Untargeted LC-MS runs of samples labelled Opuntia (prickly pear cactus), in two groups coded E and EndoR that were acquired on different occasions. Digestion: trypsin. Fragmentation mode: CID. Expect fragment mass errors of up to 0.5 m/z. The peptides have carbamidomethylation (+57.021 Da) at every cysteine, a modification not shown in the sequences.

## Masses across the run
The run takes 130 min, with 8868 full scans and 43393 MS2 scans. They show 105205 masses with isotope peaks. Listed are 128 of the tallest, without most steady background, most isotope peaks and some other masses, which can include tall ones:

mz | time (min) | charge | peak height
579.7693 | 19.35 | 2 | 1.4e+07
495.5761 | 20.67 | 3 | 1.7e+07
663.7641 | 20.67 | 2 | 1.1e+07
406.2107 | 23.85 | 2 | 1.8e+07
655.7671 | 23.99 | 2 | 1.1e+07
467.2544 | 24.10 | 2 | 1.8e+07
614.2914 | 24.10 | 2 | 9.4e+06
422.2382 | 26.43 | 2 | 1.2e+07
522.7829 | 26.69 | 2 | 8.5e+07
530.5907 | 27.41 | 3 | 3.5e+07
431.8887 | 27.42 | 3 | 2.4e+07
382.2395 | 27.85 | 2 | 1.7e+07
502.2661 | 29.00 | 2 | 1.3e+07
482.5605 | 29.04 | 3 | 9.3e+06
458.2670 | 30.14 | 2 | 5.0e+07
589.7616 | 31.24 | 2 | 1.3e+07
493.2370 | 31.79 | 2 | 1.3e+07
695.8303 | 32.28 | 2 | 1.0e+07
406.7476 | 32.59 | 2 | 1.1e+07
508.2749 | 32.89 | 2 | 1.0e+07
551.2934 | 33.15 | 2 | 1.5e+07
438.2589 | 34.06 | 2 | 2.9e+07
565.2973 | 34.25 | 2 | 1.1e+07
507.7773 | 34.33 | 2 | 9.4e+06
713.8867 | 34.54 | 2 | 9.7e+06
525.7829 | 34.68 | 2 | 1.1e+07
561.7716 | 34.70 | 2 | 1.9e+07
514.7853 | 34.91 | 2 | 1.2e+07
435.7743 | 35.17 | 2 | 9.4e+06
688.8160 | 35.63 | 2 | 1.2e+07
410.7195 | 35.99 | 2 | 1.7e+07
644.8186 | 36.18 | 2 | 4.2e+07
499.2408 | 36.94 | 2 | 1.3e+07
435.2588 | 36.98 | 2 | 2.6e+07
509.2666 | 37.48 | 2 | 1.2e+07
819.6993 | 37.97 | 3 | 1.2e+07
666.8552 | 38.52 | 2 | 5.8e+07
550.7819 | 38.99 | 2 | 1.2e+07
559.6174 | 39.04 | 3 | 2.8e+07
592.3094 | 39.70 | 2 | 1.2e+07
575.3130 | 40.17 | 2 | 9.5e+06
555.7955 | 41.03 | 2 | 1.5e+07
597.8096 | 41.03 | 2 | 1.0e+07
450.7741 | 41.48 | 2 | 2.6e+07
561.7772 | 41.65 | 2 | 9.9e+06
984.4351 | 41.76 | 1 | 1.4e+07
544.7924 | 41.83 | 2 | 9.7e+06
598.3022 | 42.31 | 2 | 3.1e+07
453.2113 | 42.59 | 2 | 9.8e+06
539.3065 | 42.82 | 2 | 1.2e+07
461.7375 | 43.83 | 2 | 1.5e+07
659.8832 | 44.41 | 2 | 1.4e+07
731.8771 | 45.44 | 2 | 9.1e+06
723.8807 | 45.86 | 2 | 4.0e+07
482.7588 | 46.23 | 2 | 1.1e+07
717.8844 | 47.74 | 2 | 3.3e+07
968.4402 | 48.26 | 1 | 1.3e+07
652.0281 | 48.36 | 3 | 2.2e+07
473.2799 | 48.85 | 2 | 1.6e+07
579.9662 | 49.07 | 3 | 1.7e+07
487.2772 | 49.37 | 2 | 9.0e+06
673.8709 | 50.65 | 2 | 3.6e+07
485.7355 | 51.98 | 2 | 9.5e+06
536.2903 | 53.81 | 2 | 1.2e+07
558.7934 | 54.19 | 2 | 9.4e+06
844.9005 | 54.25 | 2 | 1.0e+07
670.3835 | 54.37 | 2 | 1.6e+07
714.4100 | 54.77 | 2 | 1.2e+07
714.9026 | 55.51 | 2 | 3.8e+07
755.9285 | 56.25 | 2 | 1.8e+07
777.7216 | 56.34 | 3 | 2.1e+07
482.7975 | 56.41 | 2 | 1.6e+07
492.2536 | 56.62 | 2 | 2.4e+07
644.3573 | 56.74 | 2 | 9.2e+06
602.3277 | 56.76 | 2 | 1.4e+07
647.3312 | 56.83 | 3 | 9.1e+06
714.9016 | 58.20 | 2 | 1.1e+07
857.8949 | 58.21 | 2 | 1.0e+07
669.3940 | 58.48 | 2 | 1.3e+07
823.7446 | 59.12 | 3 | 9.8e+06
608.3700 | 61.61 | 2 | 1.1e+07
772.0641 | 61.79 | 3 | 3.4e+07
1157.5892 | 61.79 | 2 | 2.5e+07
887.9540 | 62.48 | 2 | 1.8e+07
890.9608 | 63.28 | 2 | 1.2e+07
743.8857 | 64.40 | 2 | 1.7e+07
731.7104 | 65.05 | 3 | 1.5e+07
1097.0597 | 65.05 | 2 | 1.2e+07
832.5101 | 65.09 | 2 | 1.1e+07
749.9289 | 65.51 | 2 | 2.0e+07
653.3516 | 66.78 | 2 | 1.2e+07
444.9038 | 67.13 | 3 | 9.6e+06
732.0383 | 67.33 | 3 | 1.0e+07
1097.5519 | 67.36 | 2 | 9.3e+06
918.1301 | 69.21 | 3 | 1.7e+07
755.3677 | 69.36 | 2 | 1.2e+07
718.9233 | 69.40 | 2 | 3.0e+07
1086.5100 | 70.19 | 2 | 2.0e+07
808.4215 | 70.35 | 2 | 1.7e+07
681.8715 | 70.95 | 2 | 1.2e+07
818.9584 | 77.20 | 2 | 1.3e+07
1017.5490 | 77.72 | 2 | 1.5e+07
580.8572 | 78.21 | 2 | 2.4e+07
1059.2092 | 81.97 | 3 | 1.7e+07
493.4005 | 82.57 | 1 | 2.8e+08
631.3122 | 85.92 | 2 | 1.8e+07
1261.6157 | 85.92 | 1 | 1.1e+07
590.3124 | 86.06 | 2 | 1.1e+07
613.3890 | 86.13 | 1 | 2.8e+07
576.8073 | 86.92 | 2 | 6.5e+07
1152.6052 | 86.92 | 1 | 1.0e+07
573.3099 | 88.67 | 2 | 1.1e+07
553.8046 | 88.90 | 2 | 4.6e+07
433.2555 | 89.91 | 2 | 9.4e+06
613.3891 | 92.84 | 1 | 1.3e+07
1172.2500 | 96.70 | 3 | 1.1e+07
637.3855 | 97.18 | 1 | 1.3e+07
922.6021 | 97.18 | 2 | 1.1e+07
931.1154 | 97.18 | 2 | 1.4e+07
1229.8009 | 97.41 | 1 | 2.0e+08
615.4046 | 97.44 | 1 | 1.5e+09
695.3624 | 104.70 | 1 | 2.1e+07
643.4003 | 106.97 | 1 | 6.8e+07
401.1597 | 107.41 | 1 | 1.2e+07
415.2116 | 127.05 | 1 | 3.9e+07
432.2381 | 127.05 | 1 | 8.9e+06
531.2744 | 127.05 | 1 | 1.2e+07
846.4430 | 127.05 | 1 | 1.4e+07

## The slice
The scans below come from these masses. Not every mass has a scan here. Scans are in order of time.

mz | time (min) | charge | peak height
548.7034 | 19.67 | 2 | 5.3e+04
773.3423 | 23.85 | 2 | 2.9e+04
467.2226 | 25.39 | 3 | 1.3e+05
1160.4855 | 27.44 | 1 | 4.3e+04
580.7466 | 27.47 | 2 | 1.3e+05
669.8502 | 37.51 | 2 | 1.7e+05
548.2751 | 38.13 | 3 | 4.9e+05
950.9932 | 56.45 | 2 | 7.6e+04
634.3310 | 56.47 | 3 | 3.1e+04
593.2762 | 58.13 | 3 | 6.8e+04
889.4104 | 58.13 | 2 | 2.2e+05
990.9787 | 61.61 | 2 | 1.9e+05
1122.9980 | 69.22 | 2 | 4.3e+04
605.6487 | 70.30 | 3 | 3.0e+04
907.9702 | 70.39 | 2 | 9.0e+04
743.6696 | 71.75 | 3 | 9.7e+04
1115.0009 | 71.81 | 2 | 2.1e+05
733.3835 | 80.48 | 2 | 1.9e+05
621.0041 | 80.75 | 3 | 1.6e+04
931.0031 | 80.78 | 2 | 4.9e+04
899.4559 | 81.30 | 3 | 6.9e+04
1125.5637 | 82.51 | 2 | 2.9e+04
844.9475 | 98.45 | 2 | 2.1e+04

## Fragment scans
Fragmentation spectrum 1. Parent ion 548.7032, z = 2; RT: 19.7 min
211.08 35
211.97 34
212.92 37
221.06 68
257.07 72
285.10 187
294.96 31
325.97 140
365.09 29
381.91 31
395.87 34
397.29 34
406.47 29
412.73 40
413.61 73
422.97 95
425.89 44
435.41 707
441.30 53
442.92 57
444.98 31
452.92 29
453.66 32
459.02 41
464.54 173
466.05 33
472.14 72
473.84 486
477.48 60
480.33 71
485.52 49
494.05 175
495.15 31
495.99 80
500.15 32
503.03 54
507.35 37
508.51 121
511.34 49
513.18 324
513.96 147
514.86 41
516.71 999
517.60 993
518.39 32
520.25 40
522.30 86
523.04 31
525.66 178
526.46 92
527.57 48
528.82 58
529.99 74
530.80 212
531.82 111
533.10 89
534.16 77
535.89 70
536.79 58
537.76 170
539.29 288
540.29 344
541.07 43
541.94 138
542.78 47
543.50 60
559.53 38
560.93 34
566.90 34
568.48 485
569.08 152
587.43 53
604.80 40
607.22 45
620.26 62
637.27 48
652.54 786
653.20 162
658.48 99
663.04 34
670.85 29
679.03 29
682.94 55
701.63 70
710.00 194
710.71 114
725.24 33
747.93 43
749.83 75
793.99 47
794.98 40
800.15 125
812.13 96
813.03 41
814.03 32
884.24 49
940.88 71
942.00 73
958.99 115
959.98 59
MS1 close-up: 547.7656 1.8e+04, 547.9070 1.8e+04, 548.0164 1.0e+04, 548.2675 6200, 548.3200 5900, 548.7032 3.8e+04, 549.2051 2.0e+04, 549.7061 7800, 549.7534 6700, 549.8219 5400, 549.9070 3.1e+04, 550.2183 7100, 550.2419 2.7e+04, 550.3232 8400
Peptide call: HFEM(ox)YCGH, probability 55%
Assignments: 257.07 [a2], 285.10 [b2], 812.13 [y6], 813.03 [y6 13C], 884.24 [b6]

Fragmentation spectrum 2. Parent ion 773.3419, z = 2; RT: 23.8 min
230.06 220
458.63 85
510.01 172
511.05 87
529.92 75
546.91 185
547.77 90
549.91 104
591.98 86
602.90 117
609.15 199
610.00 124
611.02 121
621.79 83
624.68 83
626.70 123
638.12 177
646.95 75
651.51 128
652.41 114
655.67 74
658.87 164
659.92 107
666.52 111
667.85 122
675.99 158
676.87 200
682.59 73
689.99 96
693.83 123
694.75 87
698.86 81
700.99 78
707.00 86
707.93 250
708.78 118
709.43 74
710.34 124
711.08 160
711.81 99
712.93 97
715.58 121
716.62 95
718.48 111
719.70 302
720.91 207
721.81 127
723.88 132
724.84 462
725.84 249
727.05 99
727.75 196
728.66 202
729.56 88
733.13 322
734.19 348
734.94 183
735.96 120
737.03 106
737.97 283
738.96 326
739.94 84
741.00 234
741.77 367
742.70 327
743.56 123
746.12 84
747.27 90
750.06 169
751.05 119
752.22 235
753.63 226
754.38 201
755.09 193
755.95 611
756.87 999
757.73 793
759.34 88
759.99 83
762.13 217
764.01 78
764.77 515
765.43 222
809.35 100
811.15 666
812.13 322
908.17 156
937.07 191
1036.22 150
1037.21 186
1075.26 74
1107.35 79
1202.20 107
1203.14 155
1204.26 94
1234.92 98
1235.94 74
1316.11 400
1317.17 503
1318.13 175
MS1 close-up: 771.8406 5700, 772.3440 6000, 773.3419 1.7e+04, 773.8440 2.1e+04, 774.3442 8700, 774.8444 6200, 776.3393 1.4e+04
Peptide call: YM(ox)QAGAEAVHGANPN, probability 98%
Assignments: 510.01 [b4], 549.91 [b5-NH3], 591.98 [y6-NH3], 609.15 [y6 or y13-H2O++], 638.12 [b6], 682.59 [y14-H2O++], 707.93 [y7], 708.78 [y7 13C], 750.06 [b7-NH3], 764.01 [p-H2O++], 908.17 [y9], 937.07 [b9], 1036.22 [y11], 1107.35 [y12], 1202.20 [b12], 1316.11 [b13]

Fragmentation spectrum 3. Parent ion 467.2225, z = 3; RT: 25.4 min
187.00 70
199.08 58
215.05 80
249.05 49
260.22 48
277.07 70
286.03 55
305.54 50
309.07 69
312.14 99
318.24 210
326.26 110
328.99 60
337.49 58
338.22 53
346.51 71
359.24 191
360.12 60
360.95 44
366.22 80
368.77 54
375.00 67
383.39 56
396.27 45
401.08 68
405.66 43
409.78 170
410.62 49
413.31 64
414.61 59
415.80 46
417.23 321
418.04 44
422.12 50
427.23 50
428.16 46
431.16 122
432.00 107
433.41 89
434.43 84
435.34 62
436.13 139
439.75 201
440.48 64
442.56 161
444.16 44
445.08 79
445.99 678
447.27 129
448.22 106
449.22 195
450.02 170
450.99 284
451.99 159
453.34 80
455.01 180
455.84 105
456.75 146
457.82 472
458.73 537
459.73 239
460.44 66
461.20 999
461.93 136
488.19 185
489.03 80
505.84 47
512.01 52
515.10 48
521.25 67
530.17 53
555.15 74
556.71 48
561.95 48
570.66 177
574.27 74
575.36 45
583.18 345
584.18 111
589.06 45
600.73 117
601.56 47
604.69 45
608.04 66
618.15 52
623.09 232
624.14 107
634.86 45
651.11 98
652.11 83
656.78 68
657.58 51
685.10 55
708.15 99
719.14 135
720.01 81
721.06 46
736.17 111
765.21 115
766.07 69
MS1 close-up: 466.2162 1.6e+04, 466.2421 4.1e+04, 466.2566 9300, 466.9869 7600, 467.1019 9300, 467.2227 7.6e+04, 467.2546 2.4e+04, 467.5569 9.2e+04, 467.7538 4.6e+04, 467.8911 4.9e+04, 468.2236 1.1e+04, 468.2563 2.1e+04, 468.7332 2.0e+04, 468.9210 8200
Peptide call: SM(ox)REDGGYEVIK, probability 70%; SM(ox)RDEGGYEVIK, probability 25%
Assignments (top candidate): 260.22 [y2], 318.24 [b5++], 359.24 [y3], 360.12 [y3 13C], 456.75 [b8++], 461.20 [p-H2O+++], 488.19 [y4], 489.03 [y4 13C], 570.66 [b10++], 583.18 [y10++]

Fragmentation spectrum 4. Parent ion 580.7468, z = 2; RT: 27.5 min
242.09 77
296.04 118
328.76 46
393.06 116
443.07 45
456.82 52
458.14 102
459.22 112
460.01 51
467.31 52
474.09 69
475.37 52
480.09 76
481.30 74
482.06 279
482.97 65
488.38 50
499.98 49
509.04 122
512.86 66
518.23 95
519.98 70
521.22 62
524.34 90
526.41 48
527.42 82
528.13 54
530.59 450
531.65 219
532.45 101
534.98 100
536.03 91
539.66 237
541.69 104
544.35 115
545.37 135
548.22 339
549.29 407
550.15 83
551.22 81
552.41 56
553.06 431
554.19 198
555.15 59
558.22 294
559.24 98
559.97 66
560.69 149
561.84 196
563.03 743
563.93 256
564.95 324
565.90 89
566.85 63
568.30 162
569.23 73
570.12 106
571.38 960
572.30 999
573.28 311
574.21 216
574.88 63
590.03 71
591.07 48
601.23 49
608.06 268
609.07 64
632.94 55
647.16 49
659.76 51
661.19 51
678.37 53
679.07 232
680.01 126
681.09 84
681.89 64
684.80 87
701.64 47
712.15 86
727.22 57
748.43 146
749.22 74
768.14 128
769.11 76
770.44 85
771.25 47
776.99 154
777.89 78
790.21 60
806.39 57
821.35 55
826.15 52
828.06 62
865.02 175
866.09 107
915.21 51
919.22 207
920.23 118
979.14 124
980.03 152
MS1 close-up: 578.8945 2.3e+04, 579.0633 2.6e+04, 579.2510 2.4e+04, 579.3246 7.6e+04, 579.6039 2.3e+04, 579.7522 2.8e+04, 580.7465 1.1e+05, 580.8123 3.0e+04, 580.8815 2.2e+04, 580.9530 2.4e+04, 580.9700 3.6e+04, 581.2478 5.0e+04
Peptide call: TYQSQAGENY, probability 99%
Assignments: 296.04 [y2], 393.06 [b3], 480.09 [b4], 482.06 [y4], 482.97 [y4 13C], 553.06 [y5], 554.19 [y5 13C], 571.38 [p-H2O++], 590.03 [b5-H2O], 608.06 [b5], 609.07 [b5 13C], 661.19 [b6-H2O], 679.07 [b6], 680.01 [b6 13C], 681.09 [y6], 768.14 [y7], 769.11 [y7 13C], 979.14 [b9]

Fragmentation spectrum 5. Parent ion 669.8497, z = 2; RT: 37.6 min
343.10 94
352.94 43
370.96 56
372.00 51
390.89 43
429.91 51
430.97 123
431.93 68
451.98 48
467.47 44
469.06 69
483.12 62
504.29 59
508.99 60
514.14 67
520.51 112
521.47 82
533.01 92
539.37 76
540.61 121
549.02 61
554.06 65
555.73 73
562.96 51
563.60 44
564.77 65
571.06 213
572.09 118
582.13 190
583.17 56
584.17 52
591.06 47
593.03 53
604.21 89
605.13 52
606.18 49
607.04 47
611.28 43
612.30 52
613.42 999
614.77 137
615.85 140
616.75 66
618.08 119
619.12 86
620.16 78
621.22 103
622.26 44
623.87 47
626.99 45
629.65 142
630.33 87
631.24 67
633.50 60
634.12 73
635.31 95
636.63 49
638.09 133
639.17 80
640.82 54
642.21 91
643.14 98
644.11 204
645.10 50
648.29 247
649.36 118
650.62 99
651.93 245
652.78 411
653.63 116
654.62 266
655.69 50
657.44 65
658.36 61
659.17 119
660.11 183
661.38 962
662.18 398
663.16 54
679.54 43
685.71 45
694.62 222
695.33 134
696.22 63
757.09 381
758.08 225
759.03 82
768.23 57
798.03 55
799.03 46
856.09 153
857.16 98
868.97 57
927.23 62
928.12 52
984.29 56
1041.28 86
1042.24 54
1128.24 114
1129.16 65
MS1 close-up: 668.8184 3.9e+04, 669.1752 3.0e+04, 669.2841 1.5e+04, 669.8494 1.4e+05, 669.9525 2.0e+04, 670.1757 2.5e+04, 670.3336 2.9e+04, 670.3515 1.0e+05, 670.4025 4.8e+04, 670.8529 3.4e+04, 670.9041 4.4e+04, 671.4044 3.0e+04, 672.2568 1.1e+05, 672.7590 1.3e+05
Peptide call: IPSGQVWGGNPAR, probability 99%
Assignments: 343.10 [y3], 483.12 [b5], 514.14 [y5], 571.06 [y6], 582.13 [b6], 583.17 [b6 13C], 613.42 [y12++], 757.09 [y7], 758.08 [y7 13C], 768.23 [b7], 856.09 [y8], 857.16 [y8 13C], 984.29 [y9], 1041.28 [y10], 1042.24 [y10 13C], 1128.24 [y11], 1129.16 [y11 13C]

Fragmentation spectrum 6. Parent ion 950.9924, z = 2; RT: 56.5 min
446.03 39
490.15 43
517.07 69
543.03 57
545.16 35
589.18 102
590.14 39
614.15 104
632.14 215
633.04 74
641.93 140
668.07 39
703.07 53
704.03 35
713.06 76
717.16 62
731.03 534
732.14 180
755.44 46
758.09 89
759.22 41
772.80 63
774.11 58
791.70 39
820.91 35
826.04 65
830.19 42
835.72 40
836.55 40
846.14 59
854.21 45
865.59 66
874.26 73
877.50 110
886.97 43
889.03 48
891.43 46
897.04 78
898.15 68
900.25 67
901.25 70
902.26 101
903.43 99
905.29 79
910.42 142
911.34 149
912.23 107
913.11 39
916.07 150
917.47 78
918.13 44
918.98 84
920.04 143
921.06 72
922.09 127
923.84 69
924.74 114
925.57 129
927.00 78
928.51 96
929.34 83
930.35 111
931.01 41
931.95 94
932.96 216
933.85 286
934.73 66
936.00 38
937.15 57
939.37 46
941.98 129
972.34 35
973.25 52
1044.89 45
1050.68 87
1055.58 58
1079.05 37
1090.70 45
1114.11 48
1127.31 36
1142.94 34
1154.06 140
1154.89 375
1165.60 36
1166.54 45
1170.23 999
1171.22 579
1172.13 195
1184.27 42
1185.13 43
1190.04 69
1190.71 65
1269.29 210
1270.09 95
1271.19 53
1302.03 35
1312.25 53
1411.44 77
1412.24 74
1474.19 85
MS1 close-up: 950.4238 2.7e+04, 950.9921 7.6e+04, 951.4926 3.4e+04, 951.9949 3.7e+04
Peptide call: AAVDAGFVPNELQVGQTGK, probability 99%
Assignments: 589.18 [y6], 590.14 [y6 13C], 614.15 [b7-H2O], 632.14 [b7], 633.04 [b7 13C], 703.07 [a8], 713.06 [b8-H2O], 717.16 [y7], 731.03 [b8], 732.14 [b8 13C], 830.19 [y8], 1170.23 [y11], 1171.22 [y11 13C], 1184.27 [b12], 1269.29 [y12], 1312.25 [b13], 1411.44 [b14], 1412.24 [b14 13C]

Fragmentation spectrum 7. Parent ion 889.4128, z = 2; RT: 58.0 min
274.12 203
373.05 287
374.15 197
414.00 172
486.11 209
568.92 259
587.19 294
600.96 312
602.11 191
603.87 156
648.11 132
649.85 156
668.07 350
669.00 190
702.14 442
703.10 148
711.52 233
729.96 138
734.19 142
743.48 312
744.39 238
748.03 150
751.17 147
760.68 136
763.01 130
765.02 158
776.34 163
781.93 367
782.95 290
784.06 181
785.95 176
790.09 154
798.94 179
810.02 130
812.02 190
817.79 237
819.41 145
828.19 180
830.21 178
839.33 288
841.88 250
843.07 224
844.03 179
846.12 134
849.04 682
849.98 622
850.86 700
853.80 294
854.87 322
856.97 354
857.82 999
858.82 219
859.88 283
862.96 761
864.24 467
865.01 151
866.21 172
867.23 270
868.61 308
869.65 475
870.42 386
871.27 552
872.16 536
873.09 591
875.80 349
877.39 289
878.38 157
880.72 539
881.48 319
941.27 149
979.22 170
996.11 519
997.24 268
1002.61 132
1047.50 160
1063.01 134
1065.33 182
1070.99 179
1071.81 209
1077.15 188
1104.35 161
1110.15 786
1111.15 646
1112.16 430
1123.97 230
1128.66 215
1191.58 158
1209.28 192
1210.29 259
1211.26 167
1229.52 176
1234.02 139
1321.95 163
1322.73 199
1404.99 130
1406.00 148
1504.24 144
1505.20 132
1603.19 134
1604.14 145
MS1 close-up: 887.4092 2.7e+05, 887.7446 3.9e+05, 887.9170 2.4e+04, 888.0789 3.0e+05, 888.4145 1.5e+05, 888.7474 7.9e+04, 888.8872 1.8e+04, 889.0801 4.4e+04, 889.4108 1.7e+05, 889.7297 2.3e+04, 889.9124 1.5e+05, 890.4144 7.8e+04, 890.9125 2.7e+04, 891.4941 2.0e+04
Peptide call: YEEM(ox)VNFM(ox)DTLVVR, probability 99%
Assignments: 373.05 [y3], 486.11 [y4], 568.92 [b4], 587.19 [y5], 649.85 [b5-H2O], 668.07 [b5], 669.00 [b5 13C], 702.14 [y6], 703.10 [y6 13C], 743.48 [y12++], 765.02 [b6-NH3], 781.93 [b6], 849.04 [y7], 996.11 [y8], 997.24 [y8 13C], 1110.15 [y9], 1111.15 [y9 13C], 1209.28 [y10], 1504.24 [b12], 1505.20 [b12 13C]

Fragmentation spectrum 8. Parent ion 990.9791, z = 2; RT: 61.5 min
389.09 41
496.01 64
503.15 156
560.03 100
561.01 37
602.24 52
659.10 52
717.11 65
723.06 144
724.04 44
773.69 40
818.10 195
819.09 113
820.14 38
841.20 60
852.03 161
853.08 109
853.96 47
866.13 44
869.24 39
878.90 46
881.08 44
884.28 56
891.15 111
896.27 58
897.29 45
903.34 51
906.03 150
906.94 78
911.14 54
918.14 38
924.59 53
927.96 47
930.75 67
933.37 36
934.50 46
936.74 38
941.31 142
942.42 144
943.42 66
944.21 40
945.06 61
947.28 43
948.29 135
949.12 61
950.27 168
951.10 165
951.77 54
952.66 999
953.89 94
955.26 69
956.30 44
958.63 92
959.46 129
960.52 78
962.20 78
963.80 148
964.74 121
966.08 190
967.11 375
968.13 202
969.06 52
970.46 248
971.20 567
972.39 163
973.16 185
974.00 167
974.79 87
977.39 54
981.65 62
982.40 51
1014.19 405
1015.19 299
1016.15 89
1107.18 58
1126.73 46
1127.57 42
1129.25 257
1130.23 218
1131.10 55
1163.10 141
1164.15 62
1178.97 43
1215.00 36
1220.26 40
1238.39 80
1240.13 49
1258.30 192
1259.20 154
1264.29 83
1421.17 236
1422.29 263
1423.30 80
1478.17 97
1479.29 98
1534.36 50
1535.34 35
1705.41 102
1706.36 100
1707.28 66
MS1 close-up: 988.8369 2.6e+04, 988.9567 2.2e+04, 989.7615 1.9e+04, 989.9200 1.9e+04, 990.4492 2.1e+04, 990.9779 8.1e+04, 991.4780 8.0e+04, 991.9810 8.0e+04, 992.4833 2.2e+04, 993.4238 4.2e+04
Peptide call: GIEM(ox)IYEDPVTDVNIEK, probability 99%
Assignments: 389.09 [y3], 503.15 [y4], 560.03 [b5], 561.01 [b5 13C], 717.11 [y6], 723.06 [b6], 724.04 [b6 13C], 818.10 [y7], 819.09 [y7 13C], 841.20 [y14++], 852.03 [b7], 853.08 [b7 13C], 962.20 [y16++], 967.11 [b8], 968.13 [b8 13C], 981.65 [p-H2O++], 1014.19 [y9], 1015.19 [y9 13C], 1129.25 [y10], 1130.23 [y10 13C], 1163.10 [b10], 1164.15 [b10 13C], 1258.30 [y11], 1259.20 [y11 13C], 1264.29 [b11], 1705.41 [b15], 1706.36 [b15 13C]

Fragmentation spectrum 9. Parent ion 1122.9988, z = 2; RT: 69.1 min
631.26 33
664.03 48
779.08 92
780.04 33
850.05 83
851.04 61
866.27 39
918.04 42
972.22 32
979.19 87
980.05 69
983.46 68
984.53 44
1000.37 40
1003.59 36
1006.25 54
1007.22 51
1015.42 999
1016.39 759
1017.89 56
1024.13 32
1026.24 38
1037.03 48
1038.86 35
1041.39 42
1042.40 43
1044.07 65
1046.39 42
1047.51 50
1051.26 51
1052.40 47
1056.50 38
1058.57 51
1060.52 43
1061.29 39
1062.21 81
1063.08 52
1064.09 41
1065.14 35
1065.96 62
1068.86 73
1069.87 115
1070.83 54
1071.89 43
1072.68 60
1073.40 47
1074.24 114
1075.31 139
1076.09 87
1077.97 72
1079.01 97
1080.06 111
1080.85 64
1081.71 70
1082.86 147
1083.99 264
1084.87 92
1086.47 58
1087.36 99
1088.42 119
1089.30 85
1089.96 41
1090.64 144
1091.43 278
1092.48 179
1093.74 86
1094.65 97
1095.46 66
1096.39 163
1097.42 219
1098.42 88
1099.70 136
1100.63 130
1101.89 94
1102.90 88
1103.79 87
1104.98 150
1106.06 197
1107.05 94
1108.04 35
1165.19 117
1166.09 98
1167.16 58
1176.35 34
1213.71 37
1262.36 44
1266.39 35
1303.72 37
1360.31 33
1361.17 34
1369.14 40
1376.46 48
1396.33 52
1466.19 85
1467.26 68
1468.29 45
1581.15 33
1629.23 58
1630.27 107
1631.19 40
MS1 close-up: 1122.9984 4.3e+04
Peptide call: not identified

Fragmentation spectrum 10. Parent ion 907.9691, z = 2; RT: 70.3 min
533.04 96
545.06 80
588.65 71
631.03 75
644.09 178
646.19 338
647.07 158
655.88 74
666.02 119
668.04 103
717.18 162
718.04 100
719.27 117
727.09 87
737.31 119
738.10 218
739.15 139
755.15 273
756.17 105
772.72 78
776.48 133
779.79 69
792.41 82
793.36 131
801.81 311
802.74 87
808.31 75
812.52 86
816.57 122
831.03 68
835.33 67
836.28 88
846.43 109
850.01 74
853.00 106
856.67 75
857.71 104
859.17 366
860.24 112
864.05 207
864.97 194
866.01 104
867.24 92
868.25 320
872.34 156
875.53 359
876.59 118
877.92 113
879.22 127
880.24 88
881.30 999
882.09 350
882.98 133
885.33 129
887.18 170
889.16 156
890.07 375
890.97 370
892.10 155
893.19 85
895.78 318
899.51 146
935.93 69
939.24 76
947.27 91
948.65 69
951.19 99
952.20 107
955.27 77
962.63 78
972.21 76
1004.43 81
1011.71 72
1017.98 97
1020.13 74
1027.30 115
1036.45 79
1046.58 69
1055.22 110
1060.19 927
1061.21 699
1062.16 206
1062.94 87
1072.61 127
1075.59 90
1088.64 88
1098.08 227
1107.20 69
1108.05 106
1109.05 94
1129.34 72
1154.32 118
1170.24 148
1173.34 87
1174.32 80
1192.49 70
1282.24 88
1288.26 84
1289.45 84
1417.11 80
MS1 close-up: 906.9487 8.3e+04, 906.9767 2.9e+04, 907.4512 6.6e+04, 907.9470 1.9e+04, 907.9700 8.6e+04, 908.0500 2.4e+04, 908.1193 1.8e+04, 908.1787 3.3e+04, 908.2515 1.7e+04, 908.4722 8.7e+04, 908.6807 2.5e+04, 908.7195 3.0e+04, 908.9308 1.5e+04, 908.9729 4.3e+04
Peptide call: VLGQEDLPVFALQDDR, probability 99%
Assignments: 533.04 [y4], 646.19 [y5], 647.07 [y5 13C], 717.18 [y6], 737.31 [b7-H2O], 738.10 [b7-NH3], 755.15 [b7], 756.17 [b7 13C], 801.81 [y14++], 835.33 [b8-NH3], 864.05 [y7], 951.19 [b9], 1060.19 [y9], 1061.21 [y9 13C], 1173.34 [y10], 1174.32 [y10 13C], 1288.26 [y11], 1289.45 [y11 13C]

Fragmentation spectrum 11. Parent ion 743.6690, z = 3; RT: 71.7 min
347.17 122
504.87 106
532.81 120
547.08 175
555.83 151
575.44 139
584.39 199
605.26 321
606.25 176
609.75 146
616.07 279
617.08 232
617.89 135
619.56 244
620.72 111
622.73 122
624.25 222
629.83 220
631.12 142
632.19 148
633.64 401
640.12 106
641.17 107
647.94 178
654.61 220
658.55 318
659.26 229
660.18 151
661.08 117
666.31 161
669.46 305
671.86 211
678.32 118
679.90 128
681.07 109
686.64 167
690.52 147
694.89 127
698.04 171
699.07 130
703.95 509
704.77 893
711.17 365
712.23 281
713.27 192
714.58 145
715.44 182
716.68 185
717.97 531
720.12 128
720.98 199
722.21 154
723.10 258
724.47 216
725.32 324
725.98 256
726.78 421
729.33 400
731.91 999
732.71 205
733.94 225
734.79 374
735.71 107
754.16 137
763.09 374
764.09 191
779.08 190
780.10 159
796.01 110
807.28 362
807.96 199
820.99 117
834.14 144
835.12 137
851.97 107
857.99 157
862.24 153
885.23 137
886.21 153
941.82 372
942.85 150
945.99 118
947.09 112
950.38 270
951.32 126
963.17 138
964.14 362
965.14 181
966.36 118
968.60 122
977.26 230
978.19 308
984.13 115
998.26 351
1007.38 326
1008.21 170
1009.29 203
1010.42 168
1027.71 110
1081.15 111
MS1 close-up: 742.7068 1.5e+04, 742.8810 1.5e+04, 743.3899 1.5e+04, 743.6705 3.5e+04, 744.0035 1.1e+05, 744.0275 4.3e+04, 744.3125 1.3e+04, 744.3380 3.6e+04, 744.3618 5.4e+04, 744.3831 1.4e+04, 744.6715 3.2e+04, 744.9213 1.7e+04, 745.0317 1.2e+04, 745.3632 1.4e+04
Peptide call: SQPM(ox)GVYSTLWEADDWATR, probability 90%
Assignments: 347.17 [y3], 575.44 [y9++], 633.64 [b11++], 725.98 [y12++], 733.94 [b13++], 763.09 [y6], 764.09 [y6 13C], 807.28 [y13++], 941.82 [b16++], 1007.38 [y17++]

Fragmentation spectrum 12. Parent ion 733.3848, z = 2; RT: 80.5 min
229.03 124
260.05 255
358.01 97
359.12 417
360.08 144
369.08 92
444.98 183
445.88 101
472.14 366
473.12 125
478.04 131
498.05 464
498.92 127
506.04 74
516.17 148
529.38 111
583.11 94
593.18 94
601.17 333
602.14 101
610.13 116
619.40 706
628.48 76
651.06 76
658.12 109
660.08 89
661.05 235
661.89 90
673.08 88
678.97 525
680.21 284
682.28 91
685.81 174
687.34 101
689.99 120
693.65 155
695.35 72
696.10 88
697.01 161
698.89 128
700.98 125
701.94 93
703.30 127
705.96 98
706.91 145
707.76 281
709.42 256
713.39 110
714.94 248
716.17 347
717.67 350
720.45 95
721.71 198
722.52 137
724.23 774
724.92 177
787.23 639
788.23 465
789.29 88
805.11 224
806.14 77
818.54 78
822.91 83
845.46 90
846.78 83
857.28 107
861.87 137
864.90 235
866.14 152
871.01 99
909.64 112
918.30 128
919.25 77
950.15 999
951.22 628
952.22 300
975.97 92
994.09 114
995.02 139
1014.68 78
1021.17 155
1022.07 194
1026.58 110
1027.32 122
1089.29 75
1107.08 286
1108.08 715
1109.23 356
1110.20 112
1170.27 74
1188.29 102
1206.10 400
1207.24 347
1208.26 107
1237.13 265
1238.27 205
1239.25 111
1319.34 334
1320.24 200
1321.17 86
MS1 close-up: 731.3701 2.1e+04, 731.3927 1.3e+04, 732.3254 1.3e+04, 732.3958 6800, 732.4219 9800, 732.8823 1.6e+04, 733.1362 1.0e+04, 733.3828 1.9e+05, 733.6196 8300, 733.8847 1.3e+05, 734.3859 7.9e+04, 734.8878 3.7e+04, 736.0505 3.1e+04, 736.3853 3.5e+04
Peptide call: DIESAYWELVIK, probability 99%
Assignments: 229.03 [b2], 260.05 [y2], 358.01 [b3], 359.12 [y3], 360.08 [y3 13C], 444.98 [b4], 472.14 [y4], 473.12 [y4 13C], 498.05 [b5-H2O], 498.92 [b5-H2O 13C], 516.17 [b5], 583.11 [y5-H2O], 601.17 [y5], 602.14 [y5 13C], 619.40 [y10++], 651.06 [a6], 661.05 [b6-H2O], 661.89 [b6-H2O 13C], 678.97 [b6], 724.23 [p-H2O++], 787.23 [y6], 950.15 [y7], 951.22 [y7 13C], 994.09 [b8], 1021.17 [y8], 1089.29 [b9-H2O], 1107.08 [b9], 1188.29 [b10-H2O], 1206.10 [b10], 1207.24 [b10 13C], 1319.34 [b11], 1320.24 [b11 13C]

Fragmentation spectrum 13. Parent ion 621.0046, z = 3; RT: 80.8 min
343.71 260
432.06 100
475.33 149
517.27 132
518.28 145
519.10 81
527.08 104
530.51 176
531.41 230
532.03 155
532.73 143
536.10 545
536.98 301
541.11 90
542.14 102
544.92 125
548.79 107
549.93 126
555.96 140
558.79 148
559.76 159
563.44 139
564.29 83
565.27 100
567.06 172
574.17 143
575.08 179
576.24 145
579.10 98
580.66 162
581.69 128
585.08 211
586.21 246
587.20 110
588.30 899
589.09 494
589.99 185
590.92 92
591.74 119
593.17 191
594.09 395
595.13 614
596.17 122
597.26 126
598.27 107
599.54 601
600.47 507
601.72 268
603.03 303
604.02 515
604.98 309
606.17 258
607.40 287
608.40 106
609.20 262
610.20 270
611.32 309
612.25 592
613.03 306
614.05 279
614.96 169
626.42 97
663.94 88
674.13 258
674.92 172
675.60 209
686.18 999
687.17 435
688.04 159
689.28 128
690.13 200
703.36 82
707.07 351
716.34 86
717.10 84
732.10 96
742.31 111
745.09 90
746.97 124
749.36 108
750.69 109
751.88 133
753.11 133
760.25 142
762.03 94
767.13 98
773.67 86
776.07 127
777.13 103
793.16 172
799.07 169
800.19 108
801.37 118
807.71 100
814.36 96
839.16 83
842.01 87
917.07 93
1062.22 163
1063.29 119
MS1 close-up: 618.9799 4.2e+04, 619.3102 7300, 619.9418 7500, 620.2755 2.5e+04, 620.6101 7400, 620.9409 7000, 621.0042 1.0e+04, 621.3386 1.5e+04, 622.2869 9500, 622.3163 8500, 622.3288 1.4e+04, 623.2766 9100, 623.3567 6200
Peptide call: WAM(ox)LGVAGM(ox)LLPEVLTK, probability 98%
Assignments: 475.33 [b9++], 558.79 [y10++], 575.08 [b5], 588.30 [b11++], 594.09 [y11++], 674.13 [b6], 686.18 [y6], 687.17 [y6 13C], 745.09 [b7], 750.69 [b14++], 1062.22 [b10], 1063.29 [b10 13C]

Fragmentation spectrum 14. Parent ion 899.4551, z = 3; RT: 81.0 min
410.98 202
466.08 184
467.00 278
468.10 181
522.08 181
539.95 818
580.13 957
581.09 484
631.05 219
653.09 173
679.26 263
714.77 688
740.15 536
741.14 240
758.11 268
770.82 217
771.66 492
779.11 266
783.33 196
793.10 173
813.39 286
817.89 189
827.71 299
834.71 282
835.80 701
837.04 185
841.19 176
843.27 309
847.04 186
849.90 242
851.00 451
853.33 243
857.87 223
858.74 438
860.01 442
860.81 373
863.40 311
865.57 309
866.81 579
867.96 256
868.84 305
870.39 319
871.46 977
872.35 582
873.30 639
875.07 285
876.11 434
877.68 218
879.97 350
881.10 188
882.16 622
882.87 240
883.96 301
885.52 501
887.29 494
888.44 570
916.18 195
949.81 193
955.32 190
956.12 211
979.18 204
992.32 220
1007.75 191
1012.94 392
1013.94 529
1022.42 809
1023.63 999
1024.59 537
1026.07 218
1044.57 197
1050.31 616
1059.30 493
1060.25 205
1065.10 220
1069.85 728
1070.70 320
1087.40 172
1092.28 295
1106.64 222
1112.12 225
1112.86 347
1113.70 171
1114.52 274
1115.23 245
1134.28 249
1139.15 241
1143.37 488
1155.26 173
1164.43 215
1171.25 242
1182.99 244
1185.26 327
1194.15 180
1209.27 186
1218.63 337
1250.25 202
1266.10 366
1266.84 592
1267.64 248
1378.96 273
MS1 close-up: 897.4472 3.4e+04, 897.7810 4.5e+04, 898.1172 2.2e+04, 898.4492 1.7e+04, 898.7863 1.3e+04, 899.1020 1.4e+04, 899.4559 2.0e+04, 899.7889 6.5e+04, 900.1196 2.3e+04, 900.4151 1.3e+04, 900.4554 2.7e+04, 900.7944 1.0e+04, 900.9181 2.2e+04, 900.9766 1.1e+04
Peptide call: APAGAVIPFGSM(ox)ELALEASQSLETYK, probability 90%
Assignments: 410.98 [y3], 467.00 [b6], 522.08 [y4-H2O], 539.95 [y4], 580.13 [b7], 581.09 [b7 13C], 653.09 [y5], 679.26 [b14++], 714.77 [b15++], 740.15 [y6], 741.14 [y6 13C], 771.66 [b16++], 835.80 [b17++], 871.46 [b18++], 955.32 [y8], 979.18 [b20++], 1022.42 [b21++], 1059.30 [y19++], 1115.23 [b12 or y20++], 1143.37 [b23++], 1155.26 [y10], 1194.15 [b24++]

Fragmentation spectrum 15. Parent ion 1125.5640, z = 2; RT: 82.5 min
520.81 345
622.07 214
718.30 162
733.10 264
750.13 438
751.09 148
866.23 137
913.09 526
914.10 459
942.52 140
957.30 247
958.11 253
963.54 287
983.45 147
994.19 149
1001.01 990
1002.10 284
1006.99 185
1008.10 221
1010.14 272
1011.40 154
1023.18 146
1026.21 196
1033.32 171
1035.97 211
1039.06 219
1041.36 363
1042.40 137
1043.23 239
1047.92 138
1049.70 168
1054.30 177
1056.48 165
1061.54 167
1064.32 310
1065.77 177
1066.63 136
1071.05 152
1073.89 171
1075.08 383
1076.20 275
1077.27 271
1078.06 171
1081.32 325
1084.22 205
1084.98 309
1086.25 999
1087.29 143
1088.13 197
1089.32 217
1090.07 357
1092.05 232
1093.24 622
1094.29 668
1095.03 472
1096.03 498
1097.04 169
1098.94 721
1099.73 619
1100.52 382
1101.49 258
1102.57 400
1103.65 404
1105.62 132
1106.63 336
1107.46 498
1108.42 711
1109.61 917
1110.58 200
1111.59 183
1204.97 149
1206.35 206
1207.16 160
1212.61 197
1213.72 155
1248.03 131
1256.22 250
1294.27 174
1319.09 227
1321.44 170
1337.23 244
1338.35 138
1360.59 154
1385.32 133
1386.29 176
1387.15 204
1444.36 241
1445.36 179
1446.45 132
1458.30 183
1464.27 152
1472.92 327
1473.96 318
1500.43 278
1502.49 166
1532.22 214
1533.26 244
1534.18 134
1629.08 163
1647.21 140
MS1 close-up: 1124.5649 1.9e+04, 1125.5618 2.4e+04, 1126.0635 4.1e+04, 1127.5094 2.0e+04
Peptide call: YISGAILFEETLYQTTTDGK, probability 40%
Assignments: 520.81 [y5], 622.07 [y6], 718.30 [b7], 733.10 [y7-NH3], 750.13 [y7], 751.09 [y7 13C], 913.09 [y8], 994.19 [b9], 1026.21 [y9], 1206.35 [b11-H2O], 1207.16 [b11-H2O 13C], 1256.22 [y11], 1385.32 [y12], 1500.43 [b13]

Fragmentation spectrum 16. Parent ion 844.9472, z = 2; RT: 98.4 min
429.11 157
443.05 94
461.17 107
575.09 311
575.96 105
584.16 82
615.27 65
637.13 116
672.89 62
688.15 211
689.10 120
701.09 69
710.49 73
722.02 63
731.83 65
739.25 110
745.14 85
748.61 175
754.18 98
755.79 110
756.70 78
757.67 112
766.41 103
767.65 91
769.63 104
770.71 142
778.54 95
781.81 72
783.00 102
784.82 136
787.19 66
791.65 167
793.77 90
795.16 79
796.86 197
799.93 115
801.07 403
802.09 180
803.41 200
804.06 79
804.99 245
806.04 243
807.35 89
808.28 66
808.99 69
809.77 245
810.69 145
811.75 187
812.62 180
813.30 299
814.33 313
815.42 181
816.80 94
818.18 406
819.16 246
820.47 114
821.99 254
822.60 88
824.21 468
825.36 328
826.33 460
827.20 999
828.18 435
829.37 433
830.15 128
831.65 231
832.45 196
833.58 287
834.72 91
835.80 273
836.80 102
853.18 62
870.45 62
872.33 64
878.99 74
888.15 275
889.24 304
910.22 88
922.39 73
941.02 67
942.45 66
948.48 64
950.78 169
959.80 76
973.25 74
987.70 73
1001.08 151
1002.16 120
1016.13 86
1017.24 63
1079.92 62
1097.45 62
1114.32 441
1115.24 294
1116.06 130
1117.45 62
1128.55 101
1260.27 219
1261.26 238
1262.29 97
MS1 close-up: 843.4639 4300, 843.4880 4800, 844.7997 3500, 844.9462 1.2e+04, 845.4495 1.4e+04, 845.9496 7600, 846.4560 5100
Peptide call: GSRCINIAKINSNNK, probability 15%; IDLSPFQSLINSLQN, probability 15%
Assignments (top candidate): 443.05 [b4-H2O], 688.15 [b6], 801.07 [b7], 802.09 [b7 13C], 835.80 [p-H2O++], 872.33 [b8], 888.15 [y8], 1097.45 [y10-H2O]

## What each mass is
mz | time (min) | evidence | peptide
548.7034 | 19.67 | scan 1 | HFEM(ox)YCGH (uncertain)
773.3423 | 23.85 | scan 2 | YM(ox)QAGAEAVHGANPN
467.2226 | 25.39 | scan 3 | SM(ox)REDGGYEVIK (uncertain)
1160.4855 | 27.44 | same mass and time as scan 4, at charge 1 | TYQSQAGENY
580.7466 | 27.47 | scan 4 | TYQSQAGENY
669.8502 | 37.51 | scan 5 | IPSGQVWGGNPAR
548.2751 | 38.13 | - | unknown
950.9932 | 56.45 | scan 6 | AAVDAGFVPNELQVGQTGK
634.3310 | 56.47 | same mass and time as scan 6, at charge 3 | AAVDAGFVPNELQVGQTGK
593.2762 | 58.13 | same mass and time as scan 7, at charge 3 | YEEM(ox)VNFM(ox)DTLVVR
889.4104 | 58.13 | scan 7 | YEEM(ox)VNFM(ox)DTLVVR
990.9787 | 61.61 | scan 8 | GIEM(ox)IYEDPVTDVNIEK
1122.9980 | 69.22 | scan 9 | unknown
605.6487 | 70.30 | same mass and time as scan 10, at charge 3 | VLGQEDLPVFALQDDR
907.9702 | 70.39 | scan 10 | VLGQEDLPVFALQDDR
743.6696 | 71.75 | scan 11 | SQPM(ox)GVYSTLWEADDWATR
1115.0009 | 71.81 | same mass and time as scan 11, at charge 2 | SQPM(ox)GVYSTLWEADDWATR
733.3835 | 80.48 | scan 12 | DIESAYWELVIK
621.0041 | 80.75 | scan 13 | WAM(ox)LGVAGM(ox)LLPEVLTK
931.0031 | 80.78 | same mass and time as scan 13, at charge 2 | WAM(ox)LGVAGM(ox)LLPEVLTK
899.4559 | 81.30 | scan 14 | APAGAVIPFGSM(ox)ELALEASQSLETYK
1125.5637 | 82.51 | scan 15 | YISGAILFEETLYQTTTDGK (only a guess)
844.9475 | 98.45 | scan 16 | GSRCINIAKINSNNK (only a guess)